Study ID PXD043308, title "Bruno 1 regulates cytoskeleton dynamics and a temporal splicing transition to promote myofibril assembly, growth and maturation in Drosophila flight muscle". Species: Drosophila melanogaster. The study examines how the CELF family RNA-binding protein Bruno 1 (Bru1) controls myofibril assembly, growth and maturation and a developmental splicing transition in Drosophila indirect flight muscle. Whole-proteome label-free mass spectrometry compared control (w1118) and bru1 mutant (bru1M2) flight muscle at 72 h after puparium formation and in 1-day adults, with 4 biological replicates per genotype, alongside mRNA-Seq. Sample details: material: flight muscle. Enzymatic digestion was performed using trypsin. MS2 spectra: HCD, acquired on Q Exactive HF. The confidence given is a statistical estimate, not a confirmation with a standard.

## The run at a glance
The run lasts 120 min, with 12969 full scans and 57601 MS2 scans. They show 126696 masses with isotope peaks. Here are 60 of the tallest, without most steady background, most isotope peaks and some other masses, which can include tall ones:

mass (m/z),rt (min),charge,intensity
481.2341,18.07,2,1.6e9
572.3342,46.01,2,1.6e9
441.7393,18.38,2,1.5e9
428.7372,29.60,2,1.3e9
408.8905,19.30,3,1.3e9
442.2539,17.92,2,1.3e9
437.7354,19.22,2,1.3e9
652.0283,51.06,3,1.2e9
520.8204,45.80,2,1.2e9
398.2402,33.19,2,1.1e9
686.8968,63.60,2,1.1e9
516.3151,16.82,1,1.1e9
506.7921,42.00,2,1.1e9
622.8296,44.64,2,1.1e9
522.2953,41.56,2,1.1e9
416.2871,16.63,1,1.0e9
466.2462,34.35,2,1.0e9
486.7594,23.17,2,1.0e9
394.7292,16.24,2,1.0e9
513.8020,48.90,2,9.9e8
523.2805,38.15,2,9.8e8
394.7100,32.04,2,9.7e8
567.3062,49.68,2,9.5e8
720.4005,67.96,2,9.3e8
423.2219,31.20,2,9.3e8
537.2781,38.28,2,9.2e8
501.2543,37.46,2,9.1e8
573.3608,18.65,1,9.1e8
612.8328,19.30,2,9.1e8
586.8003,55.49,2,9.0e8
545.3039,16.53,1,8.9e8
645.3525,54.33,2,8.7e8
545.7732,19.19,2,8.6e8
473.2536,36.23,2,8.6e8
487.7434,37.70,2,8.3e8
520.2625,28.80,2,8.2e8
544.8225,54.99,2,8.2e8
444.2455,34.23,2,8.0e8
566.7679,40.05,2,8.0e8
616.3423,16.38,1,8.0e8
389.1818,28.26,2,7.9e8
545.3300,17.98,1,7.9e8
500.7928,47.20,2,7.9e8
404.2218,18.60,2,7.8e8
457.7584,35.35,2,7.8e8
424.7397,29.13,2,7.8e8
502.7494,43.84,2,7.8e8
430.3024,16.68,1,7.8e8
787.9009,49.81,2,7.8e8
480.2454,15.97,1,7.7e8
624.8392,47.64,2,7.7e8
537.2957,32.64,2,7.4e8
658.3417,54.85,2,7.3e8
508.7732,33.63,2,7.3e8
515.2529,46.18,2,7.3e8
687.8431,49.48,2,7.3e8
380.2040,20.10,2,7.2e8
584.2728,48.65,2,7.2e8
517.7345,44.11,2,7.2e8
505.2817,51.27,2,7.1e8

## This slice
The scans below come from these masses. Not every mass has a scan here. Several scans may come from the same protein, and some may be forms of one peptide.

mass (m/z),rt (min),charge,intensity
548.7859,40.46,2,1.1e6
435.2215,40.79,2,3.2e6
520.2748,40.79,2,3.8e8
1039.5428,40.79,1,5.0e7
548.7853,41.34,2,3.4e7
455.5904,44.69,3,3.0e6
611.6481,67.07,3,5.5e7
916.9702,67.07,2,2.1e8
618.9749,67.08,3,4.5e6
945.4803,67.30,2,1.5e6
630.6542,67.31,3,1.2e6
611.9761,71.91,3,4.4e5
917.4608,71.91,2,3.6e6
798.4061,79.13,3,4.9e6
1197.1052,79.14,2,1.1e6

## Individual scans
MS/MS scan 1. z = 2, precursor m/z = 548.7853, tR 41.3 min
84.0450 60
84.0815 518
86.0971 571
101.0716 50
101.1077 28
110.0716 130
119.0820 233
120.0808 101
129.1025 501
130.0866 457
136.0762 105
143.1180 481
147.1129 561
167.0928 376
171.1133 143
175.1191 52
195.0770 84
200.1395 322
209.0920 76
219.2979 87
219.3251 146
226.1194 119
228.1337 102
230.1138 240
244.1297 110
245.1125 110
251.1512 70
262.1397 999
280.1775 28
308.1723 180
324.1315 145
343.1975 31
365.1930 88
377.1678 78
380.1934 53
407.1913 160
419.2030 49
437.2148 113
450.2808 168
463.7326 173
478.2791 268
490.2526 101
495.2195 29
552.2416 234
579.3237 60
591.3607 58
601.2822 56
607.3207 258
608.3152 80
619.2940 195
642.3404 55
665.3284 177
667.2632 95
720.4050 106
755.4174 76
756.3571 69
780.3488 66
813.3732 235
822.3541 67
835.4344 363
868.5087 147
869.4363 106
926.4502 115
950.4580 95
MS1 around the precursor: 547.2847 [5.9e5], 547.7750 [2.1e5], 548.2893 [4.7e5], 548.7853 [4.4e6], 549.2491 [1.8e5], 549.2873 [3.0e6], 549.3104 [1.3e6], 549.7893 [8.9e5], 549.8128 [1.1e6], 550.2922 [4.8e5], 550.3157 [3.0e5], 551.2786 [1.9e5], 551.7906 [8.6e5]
Plausible peptides: no confident match

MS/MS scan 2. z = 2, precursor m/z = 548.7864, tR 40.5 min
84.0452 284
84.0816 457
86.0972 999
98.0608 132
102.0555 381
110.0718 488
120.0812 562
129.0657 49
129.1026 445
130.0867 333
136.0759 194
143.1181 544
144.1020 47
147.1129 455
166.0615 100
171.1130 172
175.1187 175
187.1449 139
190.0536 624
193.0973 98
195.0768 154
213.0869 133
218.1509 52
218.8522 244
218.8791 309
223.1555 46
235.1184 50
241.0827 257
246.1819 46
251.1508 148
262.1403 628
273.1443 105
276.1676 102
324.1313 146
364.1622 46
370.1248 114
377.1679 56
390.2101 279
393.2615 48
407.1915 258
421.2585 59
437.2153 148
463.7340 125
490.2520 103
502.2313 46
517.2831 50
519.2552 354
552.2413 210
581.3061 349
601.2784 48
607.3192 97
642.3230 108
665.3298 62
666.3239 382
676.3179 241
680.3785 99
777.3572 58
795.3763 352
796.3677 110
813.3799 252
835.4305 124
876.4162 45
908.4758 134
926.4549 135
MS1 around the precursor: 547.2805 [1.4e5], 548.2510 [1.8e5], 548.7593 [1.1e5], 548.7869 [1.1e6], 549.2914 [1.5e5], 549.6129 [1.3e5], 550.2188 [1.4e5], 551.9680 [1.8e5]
Plausible peptides:
- GILHE[Carbamidomethyl]LDDK [85%]
- other [15%]
Protein: RH03361p (TpnC4, Q8SZM6)
Fragment assignments: 86.0972 -> imm. L/I | 262.1403 -> y2 | 143.1181 -> a2 | 110.0718 -> imm. H | 84.0816 -> imm. K-NH3 | 147.1129 -> y1 | 129.1026 -> y1-H2O | 130.0867 -> y1-NH3 | 407.1915 -> y6^2 | 813.3799 -> y6 | 676.3179 -> y5 | 552.2413 -> internal HE[Carbamidomethyl]LD | 171.1130 -> b2 | 437.2153 -> internal LHE[Carbamidomethyl] | 926.4549 -> y7 | 463.7340 -> y7^2 | 835.4305 -> b7 | 490.2520 -> y4 | 607.3192 -> b5 | 421.2585 -> b4 | 377.1679 -> y3 | 393.2615 -> a4

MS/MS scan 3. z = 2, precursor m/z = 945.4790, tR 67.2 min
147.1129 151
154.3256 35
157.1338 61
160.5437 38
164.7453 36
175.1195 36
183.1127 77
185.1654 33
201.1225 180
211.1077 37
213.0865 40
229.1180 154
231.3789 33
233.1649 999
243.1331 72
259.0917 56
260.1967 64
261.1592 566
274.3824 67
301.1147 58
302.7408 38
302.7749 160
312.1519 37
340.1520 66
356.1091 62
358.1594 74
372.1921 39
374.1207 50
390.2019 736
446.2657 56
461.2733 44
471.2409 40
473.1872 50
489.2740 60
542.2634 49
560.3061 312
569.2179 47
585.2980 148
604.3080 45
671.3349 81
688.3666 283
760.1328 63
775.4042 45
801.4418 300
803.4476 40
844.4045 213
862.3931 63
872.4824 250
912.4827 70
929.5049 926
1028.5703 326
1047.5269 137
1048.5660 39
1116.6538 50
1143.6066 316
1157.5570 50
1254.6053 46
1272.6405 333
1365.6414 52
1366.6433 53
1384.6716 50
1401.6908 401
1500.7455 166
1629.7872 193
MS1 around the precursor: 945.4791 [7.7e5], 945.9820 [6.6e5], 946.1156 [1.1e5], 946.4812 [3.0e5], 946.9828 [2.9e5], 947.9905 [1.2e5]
Plausible peptides:
- FIEVEEDVGALQNE[Carbamidomethyl]LK [90%]
Protein: RH03361p (TpnC4, Q8SZM6)
Fragment assignments: 233.1649 -> a2 | 929.5049 -> y8 | 390.2019 -> b3 | 261.1592 -> b2 | 1401.6908 -> y12 | 1272.6405 -> y11 | 1028.5703 -> y9 | 1143.6066 -> y10 | 560.3061 -> y4 | 801.4418 -> y6 | 688.3666 -> y5 | 872.4824 -> y7 | 1629.7872 -> y14 | 201.1225 -> internal EV-CO | 1500.7455 -> y13 | 229.1180 -> internal EV | 147.1129 -> y1 | 671.3349 -> y5-NH3 | 358.1594 -> internal EVE | 243.1331 -> internal IE | 912.4827 -> y8-NH3 | 340.1520 -> internal EVE-H2O | 260.1967 -> y2 | 862.3931 -> b7 | 356.1091 -> internal EED-H2O | 489.2740 -> b4 | 301.1147 -> internal NE[Carbamidomethyl] | 446.2657 -> y3 | 259.0917 -> internal EE | 1384.6716 -> y12-NH3 | 374.1207 -> internal EED | 473.1872 -> internal VEED | 461.2733 -> a4 | 471.2409 -> internal IEVE | 372.1921 -> b3-H2O | 211.1077 -> internal EV-H2O

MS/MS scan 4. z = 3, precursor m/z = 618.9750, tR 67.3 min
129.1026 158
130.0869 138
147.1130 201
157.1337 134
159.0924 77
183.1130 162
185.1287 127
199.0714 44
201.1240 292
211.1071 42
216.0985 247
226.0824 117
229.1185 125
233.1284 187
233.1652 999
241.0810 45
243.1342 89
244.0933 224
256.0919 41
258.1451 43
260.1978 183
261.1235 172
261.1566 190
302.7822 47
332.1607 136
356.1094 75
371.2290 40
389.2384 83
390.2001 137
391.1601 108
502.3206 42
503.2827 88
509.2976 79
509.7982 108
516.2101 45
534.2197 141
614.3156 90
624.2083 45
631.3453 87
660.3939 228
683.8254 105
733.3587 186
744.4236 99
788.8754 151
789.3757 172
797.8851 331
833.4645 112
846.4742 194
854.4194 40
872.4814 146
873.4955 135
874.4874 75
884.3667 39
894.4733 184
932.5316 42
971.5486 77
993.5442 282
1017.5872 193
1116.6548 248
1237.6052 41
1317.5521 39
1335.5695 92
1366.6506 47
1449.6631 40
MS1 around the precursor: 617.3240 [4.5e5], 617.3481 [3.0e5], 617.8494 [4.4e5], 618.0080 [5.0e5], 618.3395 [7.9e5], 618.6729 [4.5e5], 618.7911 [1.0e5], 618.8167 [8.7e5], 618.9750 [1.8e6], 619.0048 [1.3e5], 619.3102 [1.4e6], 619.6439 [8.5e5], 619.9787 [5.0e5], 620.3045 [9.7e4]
Against scan 3, this peptide measures about 35.04 Da lighter. Shared peaks include scan 3's b2, b3, y1 and y2. Moved by the same mass: scan 3's y11 to 1237.6052, y12 to 1366.6506.
Plausible peptides:
- FIEVEEDVGALQNELK + a sodium ion in place of a proton (+21.982 Da) (site open) [90%]
Protein: RH03361p (TpnC4, Q8SZM6)
Fragment assignments: 233.1652 -> a2 | 797.8851 -> y14^2 | 201.1240 -> internal EV-CO | 216.0985 -> internal NE-CO | 244.0933 -> internal NE | 147.1130 -> y1 | 261.1566 -> b2 | 733.3587 -> y13^2 | 260.1978 -> y2 | 789.3757 -> y14-NH3^2 | 129.1026 -> y1-H2O | 788.8754 -> y14-H2O^2 | 872.4814 -> y8 | 130.0869 -> y1-NH3 | 390.2001 -> b3 | 157.1337 -> internal AL-CO | 185.1287 -> internal AL | 229.1185 -> internal EV | 226.0824 -> internal NE-H2O | 683.8254 -> y12^2 | 744.4236 -> y6 | 614.3156 -> y5-NH3 | 243.1342 -> internal IE | 503.2827 -> y4 | 631.3453 -> y5 | 389.2384 -> y3 | 971.5486 -> y9 | 1366.6506 -> y12 | 211.1071 -> internal EV-H2O | 1237.6052 -> y11 | 1449.6631 -> b13-NH3 | 854.4194 -> y15^2 | 371.2290 -> y3-H2O | 884.3667 -> b7

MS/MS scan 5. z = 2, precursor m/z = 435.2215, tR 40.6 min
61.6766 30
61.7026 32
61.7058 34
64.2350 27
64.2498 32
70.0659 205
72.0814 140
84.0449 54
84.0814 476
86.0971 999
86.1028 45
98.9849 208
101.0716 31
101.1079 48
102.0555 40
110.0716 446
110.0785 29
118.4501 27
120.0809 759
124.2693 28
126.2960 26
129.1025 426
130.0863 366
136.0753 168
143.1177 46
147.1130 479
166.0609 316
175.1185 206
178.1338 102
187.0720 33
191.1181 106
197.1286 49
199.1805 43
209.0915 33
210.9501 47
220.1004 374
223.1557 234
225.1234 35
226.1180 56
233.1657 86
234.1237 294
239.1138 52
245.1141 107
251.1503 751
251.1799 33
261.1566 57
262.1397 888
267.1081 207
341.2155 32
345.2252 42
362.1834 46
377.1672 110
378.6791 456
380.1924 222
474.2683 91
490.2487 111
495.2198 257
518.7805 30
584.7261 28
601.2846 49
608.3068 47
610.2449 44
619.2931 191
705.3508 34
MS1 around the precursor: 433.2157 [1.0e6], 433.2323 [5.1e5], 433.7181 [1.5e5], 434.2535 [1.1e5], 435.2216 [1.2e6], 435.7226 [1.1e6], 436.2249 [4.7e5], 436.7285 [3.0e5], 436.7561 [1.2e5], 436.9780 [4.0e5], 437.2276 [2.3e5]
Against scan 2, this peptide measures about 227.13 Da lighter. The peaks in common include scan 2's y1, y2, y3 and y4. Moved by the same mass: scan 2's b5 to 380.1924 (b3 here), b7 to 608.3068 (b5 here).
Plausible peptides:
- LHELDDK [99%]
Protein: RH03361p (TpnC4, Q8SZM6)
Fragment assignments: 86.0971 -> imm. L/I | 262.1397 -> y2 | 251.1503 -> b2 | 147.1130 -> y1 | 84.0814 -> imm. K-NH3 | 378.6791 -> y6^2 | 110.0716 -> imm. H | 129.1025 -> y1-H2O | 130.0863 -> y1-NH3 | 495.2198 -> internal HELD | 223.1557 -> a2 | 380.1924 -> b3 | 267.1081 -> internal HE | 619.2931 -> y5 | 490.2487 -> y4 | 377.1672 -> y3 | 245.1141 -> y2-NH3 | 84.0449 -> imm. E-H2O | 239.1138 -> internal HE-CO | 601.2846 -> y5-H2O | 101.1079 -> imm. K | 608.3068 -> b5 | 362.1834 -> b3-H2O | 102.0555 -> imm. E

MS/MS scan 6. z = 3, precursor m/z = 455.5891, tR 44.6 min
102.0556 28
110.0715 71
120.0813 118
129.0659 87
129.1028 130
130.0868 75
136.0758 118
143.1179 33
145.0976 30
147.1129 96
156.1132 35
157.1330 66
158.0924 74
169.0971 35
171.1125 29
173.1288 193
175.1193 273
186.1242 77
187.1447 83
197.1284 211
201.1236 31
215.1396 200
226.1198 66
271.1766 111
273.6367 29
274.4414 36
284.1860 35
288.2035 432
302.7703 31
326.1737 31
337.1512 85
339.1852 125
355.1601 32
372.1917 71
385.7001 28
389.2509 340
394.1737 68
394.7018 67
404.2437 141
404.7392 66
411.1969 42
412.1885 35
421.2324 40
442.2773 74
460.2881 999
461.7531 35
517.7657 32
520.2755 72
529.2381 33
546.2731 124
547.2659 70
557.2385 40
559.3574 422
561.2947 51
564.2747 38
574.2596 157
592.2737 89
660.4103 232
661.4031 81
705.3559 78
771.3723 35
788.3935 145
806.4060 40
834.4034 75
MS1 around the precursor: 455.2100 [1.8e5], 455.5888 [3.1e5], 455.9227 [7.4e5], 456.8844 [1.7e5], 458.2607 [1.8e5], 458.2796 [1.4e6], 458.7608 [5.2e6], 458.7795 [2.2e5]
Plausible peptides:
- EGK[Carbamidomethyl]GYLTVATLR [45%]
- [Carbamidomethyl]-EGKGYLTVATLR [25%]
- other [30%]
Positional isomers that this scan does not fully resolve.
Protein: RH03361p (TpnC4, Q8SZM6), if the peptide is right
Fragment assignments (top candidate): 460.2881 -> y4 | 288.2035 -> y2 | 559.3574 -> y5 | 389.2509 -> y3 | 175.1193 -> y1 | 660.4103 -> y6 | 197.1284 -> internal LT-H2O | 215.1396 -> internal LT | 173.1288 -> internal TV-CO | 574.2596 -> b5-H2O | 788.3935 -> b7-H2O | 136.0758 -> imm. Y | 271.1766 -> y2-NH3 | 592.2737 -> b5 | 187.1447 -> internal LT-CO | 705.3559 -> b6 | 186.1242 -> y3-H2O^2 | 158.0924 -> y1-NH3 | 442.2773 -> y4-H2O | 372.1917 -> b3 | 394.7018 -> b7-H2O^2 | 411.1969 -> b4-H2O | 806.4060 -> b7 | 564.2747 -> a5 | 143.1179 -> internal VA-CO | 355.1601 -> b3-NH3 | 201.1236 -> internal TV | 171.1125 -> internal VA | 102.0556 -> a1

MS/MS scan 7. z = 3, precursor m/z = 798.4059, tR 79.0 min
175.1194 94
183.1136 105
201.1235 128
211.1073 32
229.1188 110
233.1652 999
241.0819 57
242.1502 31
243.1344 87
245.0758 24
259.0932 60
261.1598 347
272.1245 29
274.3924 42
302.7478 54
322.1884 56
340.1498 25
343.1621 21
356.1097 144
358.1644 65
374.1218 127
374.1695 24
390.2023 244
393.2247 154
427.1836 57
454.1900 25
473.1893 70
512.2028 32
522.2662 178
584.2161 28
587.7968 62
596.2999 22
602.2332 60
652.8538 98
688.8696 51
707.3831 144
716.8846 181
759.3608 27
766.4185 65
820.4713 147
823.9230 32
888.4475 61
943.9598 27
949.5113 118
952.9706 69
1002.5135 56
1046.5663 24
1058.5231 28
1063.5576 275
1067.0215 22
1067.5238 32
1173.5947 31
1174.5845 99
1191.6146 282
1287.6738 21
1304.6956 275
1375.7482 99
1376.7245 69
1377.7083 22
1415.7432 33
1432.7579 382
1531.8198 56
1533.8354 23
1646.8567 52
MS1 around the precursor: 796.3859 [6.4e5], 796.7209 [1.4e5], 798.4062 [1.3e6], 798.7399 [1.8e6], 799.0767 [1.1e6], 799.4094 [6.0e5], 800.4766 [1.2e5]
Relative to scan 3, this peptide measures about 503.25 Da heavier. The peaks in common include that scan's b2 and b3. Shifted by that mass: scan 3's y3 to 949.5113 (y7 here), y4 to 1063.5576 (y8 here), y5 to 1191.6146 (y9 here), y6 to 1304.6956 (y10 here), y7 to 1375.7482 (y11 here).
Plausible peptides:
- FIEVEEDVGALQNELK[Carbamidomethyl]EAFR [90%]
Protein: RH03361p (TpnC4, Q8SZM6)
Fragment assignments: 233.1652 -> a2 | 1432.7579 -> y12 | 261.1598 -> b2 | 1191.6146 -> y9 | 1063.5576 -> y8 | 1304.6956 -> y10 | 390.2023 -> b3 | 716.8846 -> y12^2 | 522.2662 -> y4 | 393.2247 -> y3 | 820.4713 -> y6 | 356.1097 -> internal EED-H2O | 707.3831 -> y5 | 201.1235 -> internal EV-CO | 374.1218 -> internal EED | 949.5113 -> y7 | 229.1188 -> internal EV | 1174.5845 -> y9-NH3 | 1375.7482 -> y11 | 652.8538 -> y10^2 | 175.1194 -> y1 | 243.1344 -> internal IE | 473.1893 -> internal VEED | 952.9706 -> y16^2 | 766.4185 -> y13^2 | 358.1644 -> internal EVE | 587.7968 -> y9-NH3^2 | 888.4475 -> y15^2 | 259.0932 -> internal EE | 241.0819 -> internal EE-H2O | 322.1884 -> y2 | 1002.5135 -> y17^2 | 1531.8198 -> y13 | 1646.8567 -> y14 | 1415.7432 -> y12-NH3 | 211.1073 -> internal EV-H2O | 1067.5238 -> y18^2 isotope | 823.9230 -> y14^2 | 1173.5947 -> y9-H2O | 242.1502 -> internal LQ | 272.1245 -> internal DVG | 1058.5231 -> y18-NH3^2 | 943.9598 -> y16-H2O^2 | 340.1498 -> internal EVE-H2O | 245.0758 -> internal ED | 1067.0215 -> y18^2 | 596.2999 -> y9^2 | 343.1621 -> internal DVGA | 1287.6738 -> y10-NH3

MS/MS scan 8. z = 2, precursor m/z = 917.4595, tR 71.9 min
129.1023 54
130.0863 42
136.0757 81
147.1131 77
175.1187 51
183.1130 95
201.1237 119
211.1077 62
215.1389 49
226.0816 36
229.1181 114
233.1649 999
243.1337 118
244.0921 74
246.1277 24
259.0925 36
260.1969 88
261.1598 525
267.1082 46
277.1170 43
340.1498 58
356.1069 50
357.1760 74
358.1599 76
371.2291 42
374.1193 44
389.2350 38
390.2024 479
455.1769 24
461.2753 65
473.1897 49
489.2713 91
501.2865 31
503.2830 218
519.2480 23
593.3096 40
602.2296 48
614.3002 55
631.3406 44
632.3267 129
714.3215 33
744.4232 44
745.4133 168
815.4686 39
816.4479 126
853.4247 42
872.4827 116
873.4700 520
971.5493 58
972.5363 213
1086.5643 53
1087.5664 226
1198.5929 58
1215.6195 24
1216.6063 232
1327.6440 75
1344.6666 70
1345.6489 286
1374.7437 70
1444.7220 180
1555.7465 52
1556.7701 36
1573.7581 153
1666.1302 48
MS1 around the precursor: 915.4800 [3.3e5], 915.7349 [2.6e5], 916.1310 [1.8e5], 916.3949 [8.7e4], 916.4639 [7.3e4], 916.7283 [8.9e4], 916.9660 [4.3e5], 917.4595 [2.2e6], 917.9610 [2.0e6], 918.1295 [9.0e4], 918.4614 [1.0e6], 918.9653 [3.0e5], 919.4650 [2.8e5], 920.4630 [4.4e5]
Relative to scan 3, this peptide measures about 56.04 Da lighter. Recurring here: that scan's b2, b3, b4, y1 and y2. Moved by the same mass: that scan's y5 to 632.3267, y6 to 745.4133, y7 to 816.4479, y8 to 873.4700, y9 to 972.5363.
Plausible peptides:
- FIEVEEDVGALQ[Deamidated]NELK [95%]
Protein: RH03361p (TpnC4, Q8SZM6)
Fragment assignments: 233.1649 -> a2 | 261.1598 -> b2 | 873.4700 -> y8 | 390.2024 -> b3 | 1345.6489 -> y12 | 1216.6063 -> y11 | 1087.5664 -> y10 | 503.2830 -> y4 | 972.5363 -> y9 | 1444.7220 -> y13 | 745.4133 -> y6 | 1573.7581 -> y14 | 632.3267 -> y5 | 816.4479 -> y7 | 201.1237 -> internal EV-CO | 243.1337 -> internal IE | 229.1181 -> internal EV | 489.2713 -> b4 | 260.1969 -> y2 | 147.1131 -> y1 | 358.1599 -> internal EVE | 1327.6440 -> y12-H2O | 244.0921 -> internal Q[Deamidated]N | 357.1760 -> internal LQ[Deamidated]N | 461.2753 -> a4 | 211.1077 -> internal EV-H2O | 1198.5929 -> y11-H2O | 340.1498 -> internal EVE-H2O | 129.1023 -> y1-H2O | 1555.7465 -> y14-H2O | 356.1069 -> internal EED-H2O | 473.1897 -> internal VEED | 215.1389 -> internal IE-CO | 374.1193 -> internal EED | 371.2291 -> y3-H2O | 130.0863 -> y1-NH3 | 259.0925 -> internal EE

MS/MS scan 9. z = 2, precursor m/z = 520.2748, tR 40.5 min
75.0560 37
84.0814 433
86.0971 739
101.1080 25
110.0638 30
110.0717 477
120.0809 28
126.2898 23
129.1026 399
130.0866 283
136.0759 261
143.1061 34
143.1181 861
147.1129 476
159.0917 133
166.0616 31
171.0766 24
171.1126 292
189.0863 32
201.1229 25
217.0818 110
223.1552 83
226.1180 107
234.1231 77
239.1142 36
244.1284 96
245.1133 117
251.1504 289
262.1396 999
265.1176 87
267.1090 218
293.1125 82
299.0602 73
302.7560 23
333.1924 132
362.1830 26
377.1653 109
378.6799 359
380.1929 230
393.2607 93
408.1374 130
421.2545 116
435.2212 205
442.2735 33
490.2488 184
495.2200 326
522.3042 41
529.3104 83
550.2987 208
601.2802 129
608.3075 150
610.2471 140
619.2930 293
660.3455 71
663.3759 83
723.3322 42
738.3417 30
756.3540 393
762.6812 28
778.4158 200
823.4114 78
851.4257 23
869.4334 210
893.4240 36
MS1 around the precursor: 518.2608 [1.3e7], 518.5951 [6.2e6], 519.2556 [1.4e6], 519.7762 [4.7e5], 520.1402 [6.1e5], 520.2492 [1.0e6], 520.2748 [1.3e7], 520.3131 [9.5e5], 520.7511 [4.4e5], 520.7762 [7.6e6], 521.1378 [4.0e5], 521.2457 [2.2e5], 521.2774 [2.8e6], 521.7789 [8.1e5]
Against scan 2, this peptide measures about 57.02 Da lighter. The peaks in common include scan 2's b2, b4, y1, y2, y3 and y4. Shifted by that mass, divided by the ion's charge: scan 2's b5 to 550.2987, b7 to 778.4158, y5 to 619.2930, y6 to 756.3540, y6^2 to 378.6799.
Plausible peptides:
- GILHELDDK [99%]
Protein: RH03361p (TpnC4, Q8SZM6)
Fragment assignments: 262.1396 -> y2 | 143.1181 -> a2 | 86.0971 -> imm. L/I | 110.0717 -> imm. H | 147.1129 -> y1 | 84.0814 -> imm. K-NH3 | 129.1026 -> y1-H2O | 756.3540 -> y6 | 378.6799 -> y6^2 | 495.2200 -> internal HELD | 619.2930 -> y5 | 171.1126 -> b2 | 251.1504 -> internal LH | 130.0866 -> y1-NH3 | 380.1929 -> internal LHE | 267.1090 -> internal HE | 869.4334 -> y7 | 550.2987 -> b5 | 435.2212 -> y7^2 | 778.4158 -> b7 | 490.2488 -> y4 | 601.2802 -> y5-H2O | 245.1133 -> y2-NH3 | 421.2545 -> b4 | 377.1653 -> y3 | 244.1284 -> y2-H2O | 393.2607 -> a4 | 663.3759 -> b6 | 223.1552 -> internal LH-CO | 522.3042 -> a5 | 893.4240 -> b8 | 239.1142 -> internal HE-CO | 738.3417 -> y6-H2O | 362.1830 -> internal LHE-H2O | 101.1080 -> imm. K | 851.4257 -> y7-H2O

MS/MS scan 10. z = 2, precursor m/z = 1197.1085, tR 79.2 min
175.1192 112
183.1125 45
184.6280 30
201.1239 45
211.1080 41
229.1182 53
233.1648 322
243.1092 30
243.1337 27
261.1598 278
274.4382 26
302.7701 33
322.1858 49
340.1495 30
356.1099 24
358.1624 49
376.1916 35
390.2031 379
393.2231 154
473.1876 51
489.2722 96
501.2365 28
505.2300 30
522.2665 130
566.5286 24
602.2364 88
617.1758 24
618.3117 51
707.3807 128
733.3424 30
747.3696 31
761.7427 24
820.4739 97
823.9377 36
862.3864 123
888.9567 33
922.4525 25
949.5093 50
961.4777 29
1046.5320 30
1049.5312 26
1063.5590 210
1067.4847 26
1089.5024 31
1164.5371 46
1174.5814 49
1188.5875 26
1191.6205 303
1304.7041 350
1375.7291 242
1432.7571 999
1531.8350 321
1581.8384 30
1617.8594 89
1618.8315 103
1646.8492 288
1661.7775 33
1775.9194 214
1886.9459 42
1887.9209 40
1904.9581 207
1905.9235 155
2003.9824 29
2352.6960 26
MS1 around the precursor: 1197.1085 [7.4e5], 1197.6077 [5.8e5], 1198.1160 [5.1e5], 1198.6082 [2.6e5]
Same neutral mass as scan 7, in a different charge state and at about the same time. Recurring here: scan 7's y8, y9, y10, y11, y12, y13, y14 and y14^2.
Plausible peptides:
- FIEVEEDVGALQNELK[Carbamidomethyl]EAFR [90%]
Protein: RH03361p (TpnC4, Q8SZM6)
Fragment assignments: 1432.7571 -> y12 | 390.2031 -> b3 | 1304.7041 -> y10 | 233.1648 -> a2 | 1531.8350 -> y13 | 1191.6205 -> y9 | 1646.8492 -> y14 | 261.1598 -> b2 | 1375.7291 -> y11 | 1775.9194 -> y15 | 1063.5590 -> y8 | 1904.9581 -> y16 | 393.2231 -> y3 | 522.2665 -> y4 | 707.3807 -> y5 | 862.3864 -> b7 | 175.1192 -> y1 | 820.4739 -> y6 | 489.2722 -> b4 | 229.1182 -> internal EV | 618.3117 -> b5 | 473.1876 -> internal VEED | 949.5093 -> y7 | 322.1858 -> y2 | 358.1624 -> internal EVE | 1174.5814 -> y9-NH3 | 201.1239 -> internal EV-CO | 1886.9459 -> y16-H2O | 211.1080 -> internal EV-H2O | 1887.9209 -> y16-NH3 | 823.9377 -> y14^2 | 376.1916 -> y3-NH3 | 747.3696 -> b6 | 1089.5024 -> b10 | 243.1092 -> internal QN | 340.1495 -> internal EVE-H2O | 1046.5320 -> y8-NH3 | 2003.9824 -> y17 | 243.1337 -> internal IE | 1188.5875 -> parent-NH3^2

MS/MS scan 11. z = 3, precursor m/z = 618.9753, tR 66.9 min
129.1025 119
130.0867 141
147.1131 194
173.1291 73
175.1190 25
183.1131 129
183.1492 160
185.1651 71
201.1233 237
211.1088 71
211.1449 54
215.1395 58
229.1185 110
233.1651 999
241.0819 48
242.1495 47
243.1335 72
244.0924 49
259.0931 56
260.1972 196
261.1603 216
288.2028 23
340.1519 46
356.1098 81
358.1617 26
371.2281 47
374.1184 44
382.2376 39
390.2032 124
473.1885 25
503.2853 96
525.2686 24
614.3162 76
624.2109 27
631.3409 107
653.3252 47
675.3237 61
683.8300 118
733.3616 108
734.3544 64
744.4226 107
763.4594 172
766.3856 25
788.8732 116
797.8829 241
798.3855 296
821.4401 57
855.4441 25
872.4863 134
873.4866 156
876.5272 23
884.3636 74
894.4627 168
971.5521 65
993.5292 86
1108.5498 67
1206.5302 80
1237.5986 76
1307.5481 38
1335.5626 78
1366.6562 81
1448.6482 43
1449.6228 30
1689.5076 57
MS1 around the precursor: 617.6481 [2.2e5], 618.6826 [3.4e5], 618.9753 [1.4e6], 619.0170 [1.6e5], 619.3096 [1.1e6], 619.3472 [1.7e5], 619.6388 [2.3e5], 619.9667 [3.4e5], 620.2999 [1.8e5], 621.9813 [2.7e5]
The same precursor as scan 4 and at about the same time. Recurring here: that scan's y6, y8, y9, y11, y12, y12^2, y13^2 and y14^2.
Plausible peptides:
- FIEVEEDVGALQNELK with a sodium ion in place of a proton (+21.982 Da); the site is not settled [90%]
Protein: RH03361p (TpnC4, Q8SZM6)
Fragment assignments: 233.1651 -> a2 | 798.3855 -> y14^2 isotope | 797.8829 -> y14^2 | 201.1233 -> internal EV-CO | 261.1603 -> b2 | 260.1972 -> y2 | 147.1131 -> y1 | 130.0867 -> y1-NH3 | 872.4863 -> y8 | 390.2032 -> b3 | 129.1025 -> y1-H2O | 683.8300 -> y12^2 | 788.8732 -> y14-H2O^2 | 229.1185 -> internal EV | 733.3616 -> y13^2 | 744.4226 -> y6 | 631.3409 -> y5 | 503.2853 -> y4 | 1366.6562 -> y12 | 1237.5986 -> y11 | 614.3162 -> y5-NH3 | 884.3636 -> b7 | 243.1335 -> internal IE | 211.1088 -> internal EV-H2O | 971.5521 -> y9 | 215.1395 -> internal IE-CO | 259.0931 -> internal EE | 244.0924 -> internal NE | 241.0819 -> internal EE-H2O | 371.2281 -> y3-H2O | 242.1495 -> internal LQ | 340.1519 -> internal EVE-H2O | 358.1617 -> internal EVE

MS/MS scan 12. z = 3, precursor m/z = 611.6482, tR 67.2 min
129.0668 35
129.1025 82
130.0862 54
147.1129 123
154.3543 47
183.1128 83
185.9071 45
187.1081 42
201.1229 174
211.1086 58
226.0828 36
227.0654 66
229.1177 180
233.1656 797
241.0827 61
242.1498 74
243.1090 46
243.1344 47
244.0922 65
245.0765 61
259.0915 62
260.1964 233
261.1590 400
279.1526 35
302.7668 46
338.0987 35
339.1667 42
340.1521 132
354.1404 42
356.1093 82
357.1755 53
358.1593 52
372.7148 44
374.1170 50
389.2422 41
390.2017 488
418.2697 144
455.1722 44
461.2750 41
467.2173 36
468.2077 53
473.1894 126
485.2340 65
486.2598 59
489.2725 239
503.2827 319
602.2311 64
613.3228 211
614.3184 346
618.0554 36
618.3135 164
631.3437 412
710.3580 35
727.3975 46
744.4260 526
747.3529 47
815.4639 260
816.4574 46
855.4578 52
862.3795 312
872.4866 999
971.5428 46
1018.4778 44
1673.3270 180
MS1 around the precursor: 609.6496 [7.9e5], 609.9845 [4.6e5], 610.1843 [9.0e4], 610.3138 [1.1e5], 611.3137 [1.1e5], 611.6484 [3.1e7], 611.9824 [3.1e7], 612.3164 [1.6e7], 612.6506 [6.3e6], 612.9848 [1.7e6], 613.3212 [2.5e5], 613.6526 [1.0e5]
Compared with scan 3, this peptide measures about 57.02 Da lighter. The peaks in common include that scan's b2, b3, b4, b7, y1 and y2. Moved by the same mass: scan 3's y3 to 389.2422, y4 to 503.2827, y5 to 631.3437, y6 to 744.4260, y7 to 815.4639.
Plausible peptides:
- FIEVEEDVGALQNELK [99%]
Protein: RH03361p (TpnC4, Q8SZM6)
Fragment assignments: 872.4866 -> y8 | 233.1656 -> a2 | 744.4260 -> y6 | 390.2017 -> b3 | 631.3437 -> y5 | 261.1590 -> b2 | 614.3184 -> y5-NH3 | 503.2827 -> y4 | 862.3795 -> b7 | 815.4639 -> y7 | 489.2725 -> b4 | 260.1964 -> y2 | 613.3228 -> y5-H2O | 229.1177 -> internal EV | 201.1229 -> internal EV-CO | 618.3135 -> b5 | 340.1521 -> internal EVE-H2O | 473.1894 -> internal VEED | 147.1129 -> y1 | 129.1025 -> y1-H2O | 356.1093 -> internal EED-H2O | 242.1498 -> internal LQ | 227.0654 -> internal ED-H2O | 485.2340 -> internal LQNE | 244.0922 -> internal NE | 259.0915 -> internal EE | 245.0765 -> internal ED | 241.0827 -> internal EE-H2O | 486.2598 -> y4-NH3 | 211.1086 -> internal EV-H2O | 130.0862 -> y1-NH3 | 357.1755 -> internal NEL | 358.1593 -> internal EVE | 855.4578 -> y8-NH3 | 374.1170 -> internal EED | 243.1344 -> internal IE | 747.3529 -> b6 | 971.5428 -> y9 | 727.3975 -> y6-NH3 | 243.1090 -> internal QN | 1018.4778 -> b9 | 372.7148 -> y6^2 | 339.1667 -> internal NEL-H2O | 389.2422 -> y3 | 461.2750 -> a4 | 226.0828 -> internal NE-H2O | 129.0668 -> internal GA

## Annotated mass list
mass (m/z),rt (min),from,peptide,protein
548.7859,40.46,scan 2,GILHE[Carbamidomethyl]LDDK,TpnC4
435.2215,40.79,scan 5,LHELDDK,TpnC4
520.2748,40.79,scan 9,GILHELDDK,TpnC4
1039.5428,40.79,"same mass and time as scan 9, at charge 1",GILHELDDK,TpnC4
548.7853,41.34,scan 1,unlabelled,-
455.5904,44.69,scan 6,EGK[Carbamidomethyl]GYLTVATLR (only a guess),"TpnC4, if the peptide is right"
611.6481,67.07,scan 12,FIEVEEDVGALQNELK,TpnC4
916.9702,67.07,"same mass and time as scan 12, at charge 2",FIEVEEDVGALQNELK,TpnC4
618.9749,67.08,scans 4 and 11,"FIEVEEDVGALQNELK and a sodium ion in place of a proton (+21.982 Da), position not fixed by the fragments",TpnC4
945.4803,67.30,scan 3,FIEVEEDVGALQNE[Carbamidomethyl]LK,TpnC4
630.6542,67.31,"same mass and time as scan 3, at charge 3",FIEVEEDVGALQNE[Carbamidomethyl]LK,TpnC4
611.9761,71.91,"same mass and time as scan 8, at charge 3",FIEVEEDVGALQ[Deamidated]NELK,TpnC4
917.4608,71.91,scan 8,FIEVEEDVGALQ[Deamidated]NELK,TpnC4
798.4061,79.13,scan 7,FIEVEEDVGALQNELK[Carbamidomethyl]EAFR,TpnC4
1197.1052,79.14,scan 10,FIEVEEDVGALQNELK[Carbamidomethyl]EAFR,TpnC4

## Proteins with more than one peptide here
- Scans 2, 3, 4, 5, 7, 8, 9, 10, 11 and 12: 4 peptides of RH03361p (TpnC4, Q8SZM6). These scans cover residues 77-96 and 113-121 of its 153 residues. Scan 6 may belong here too.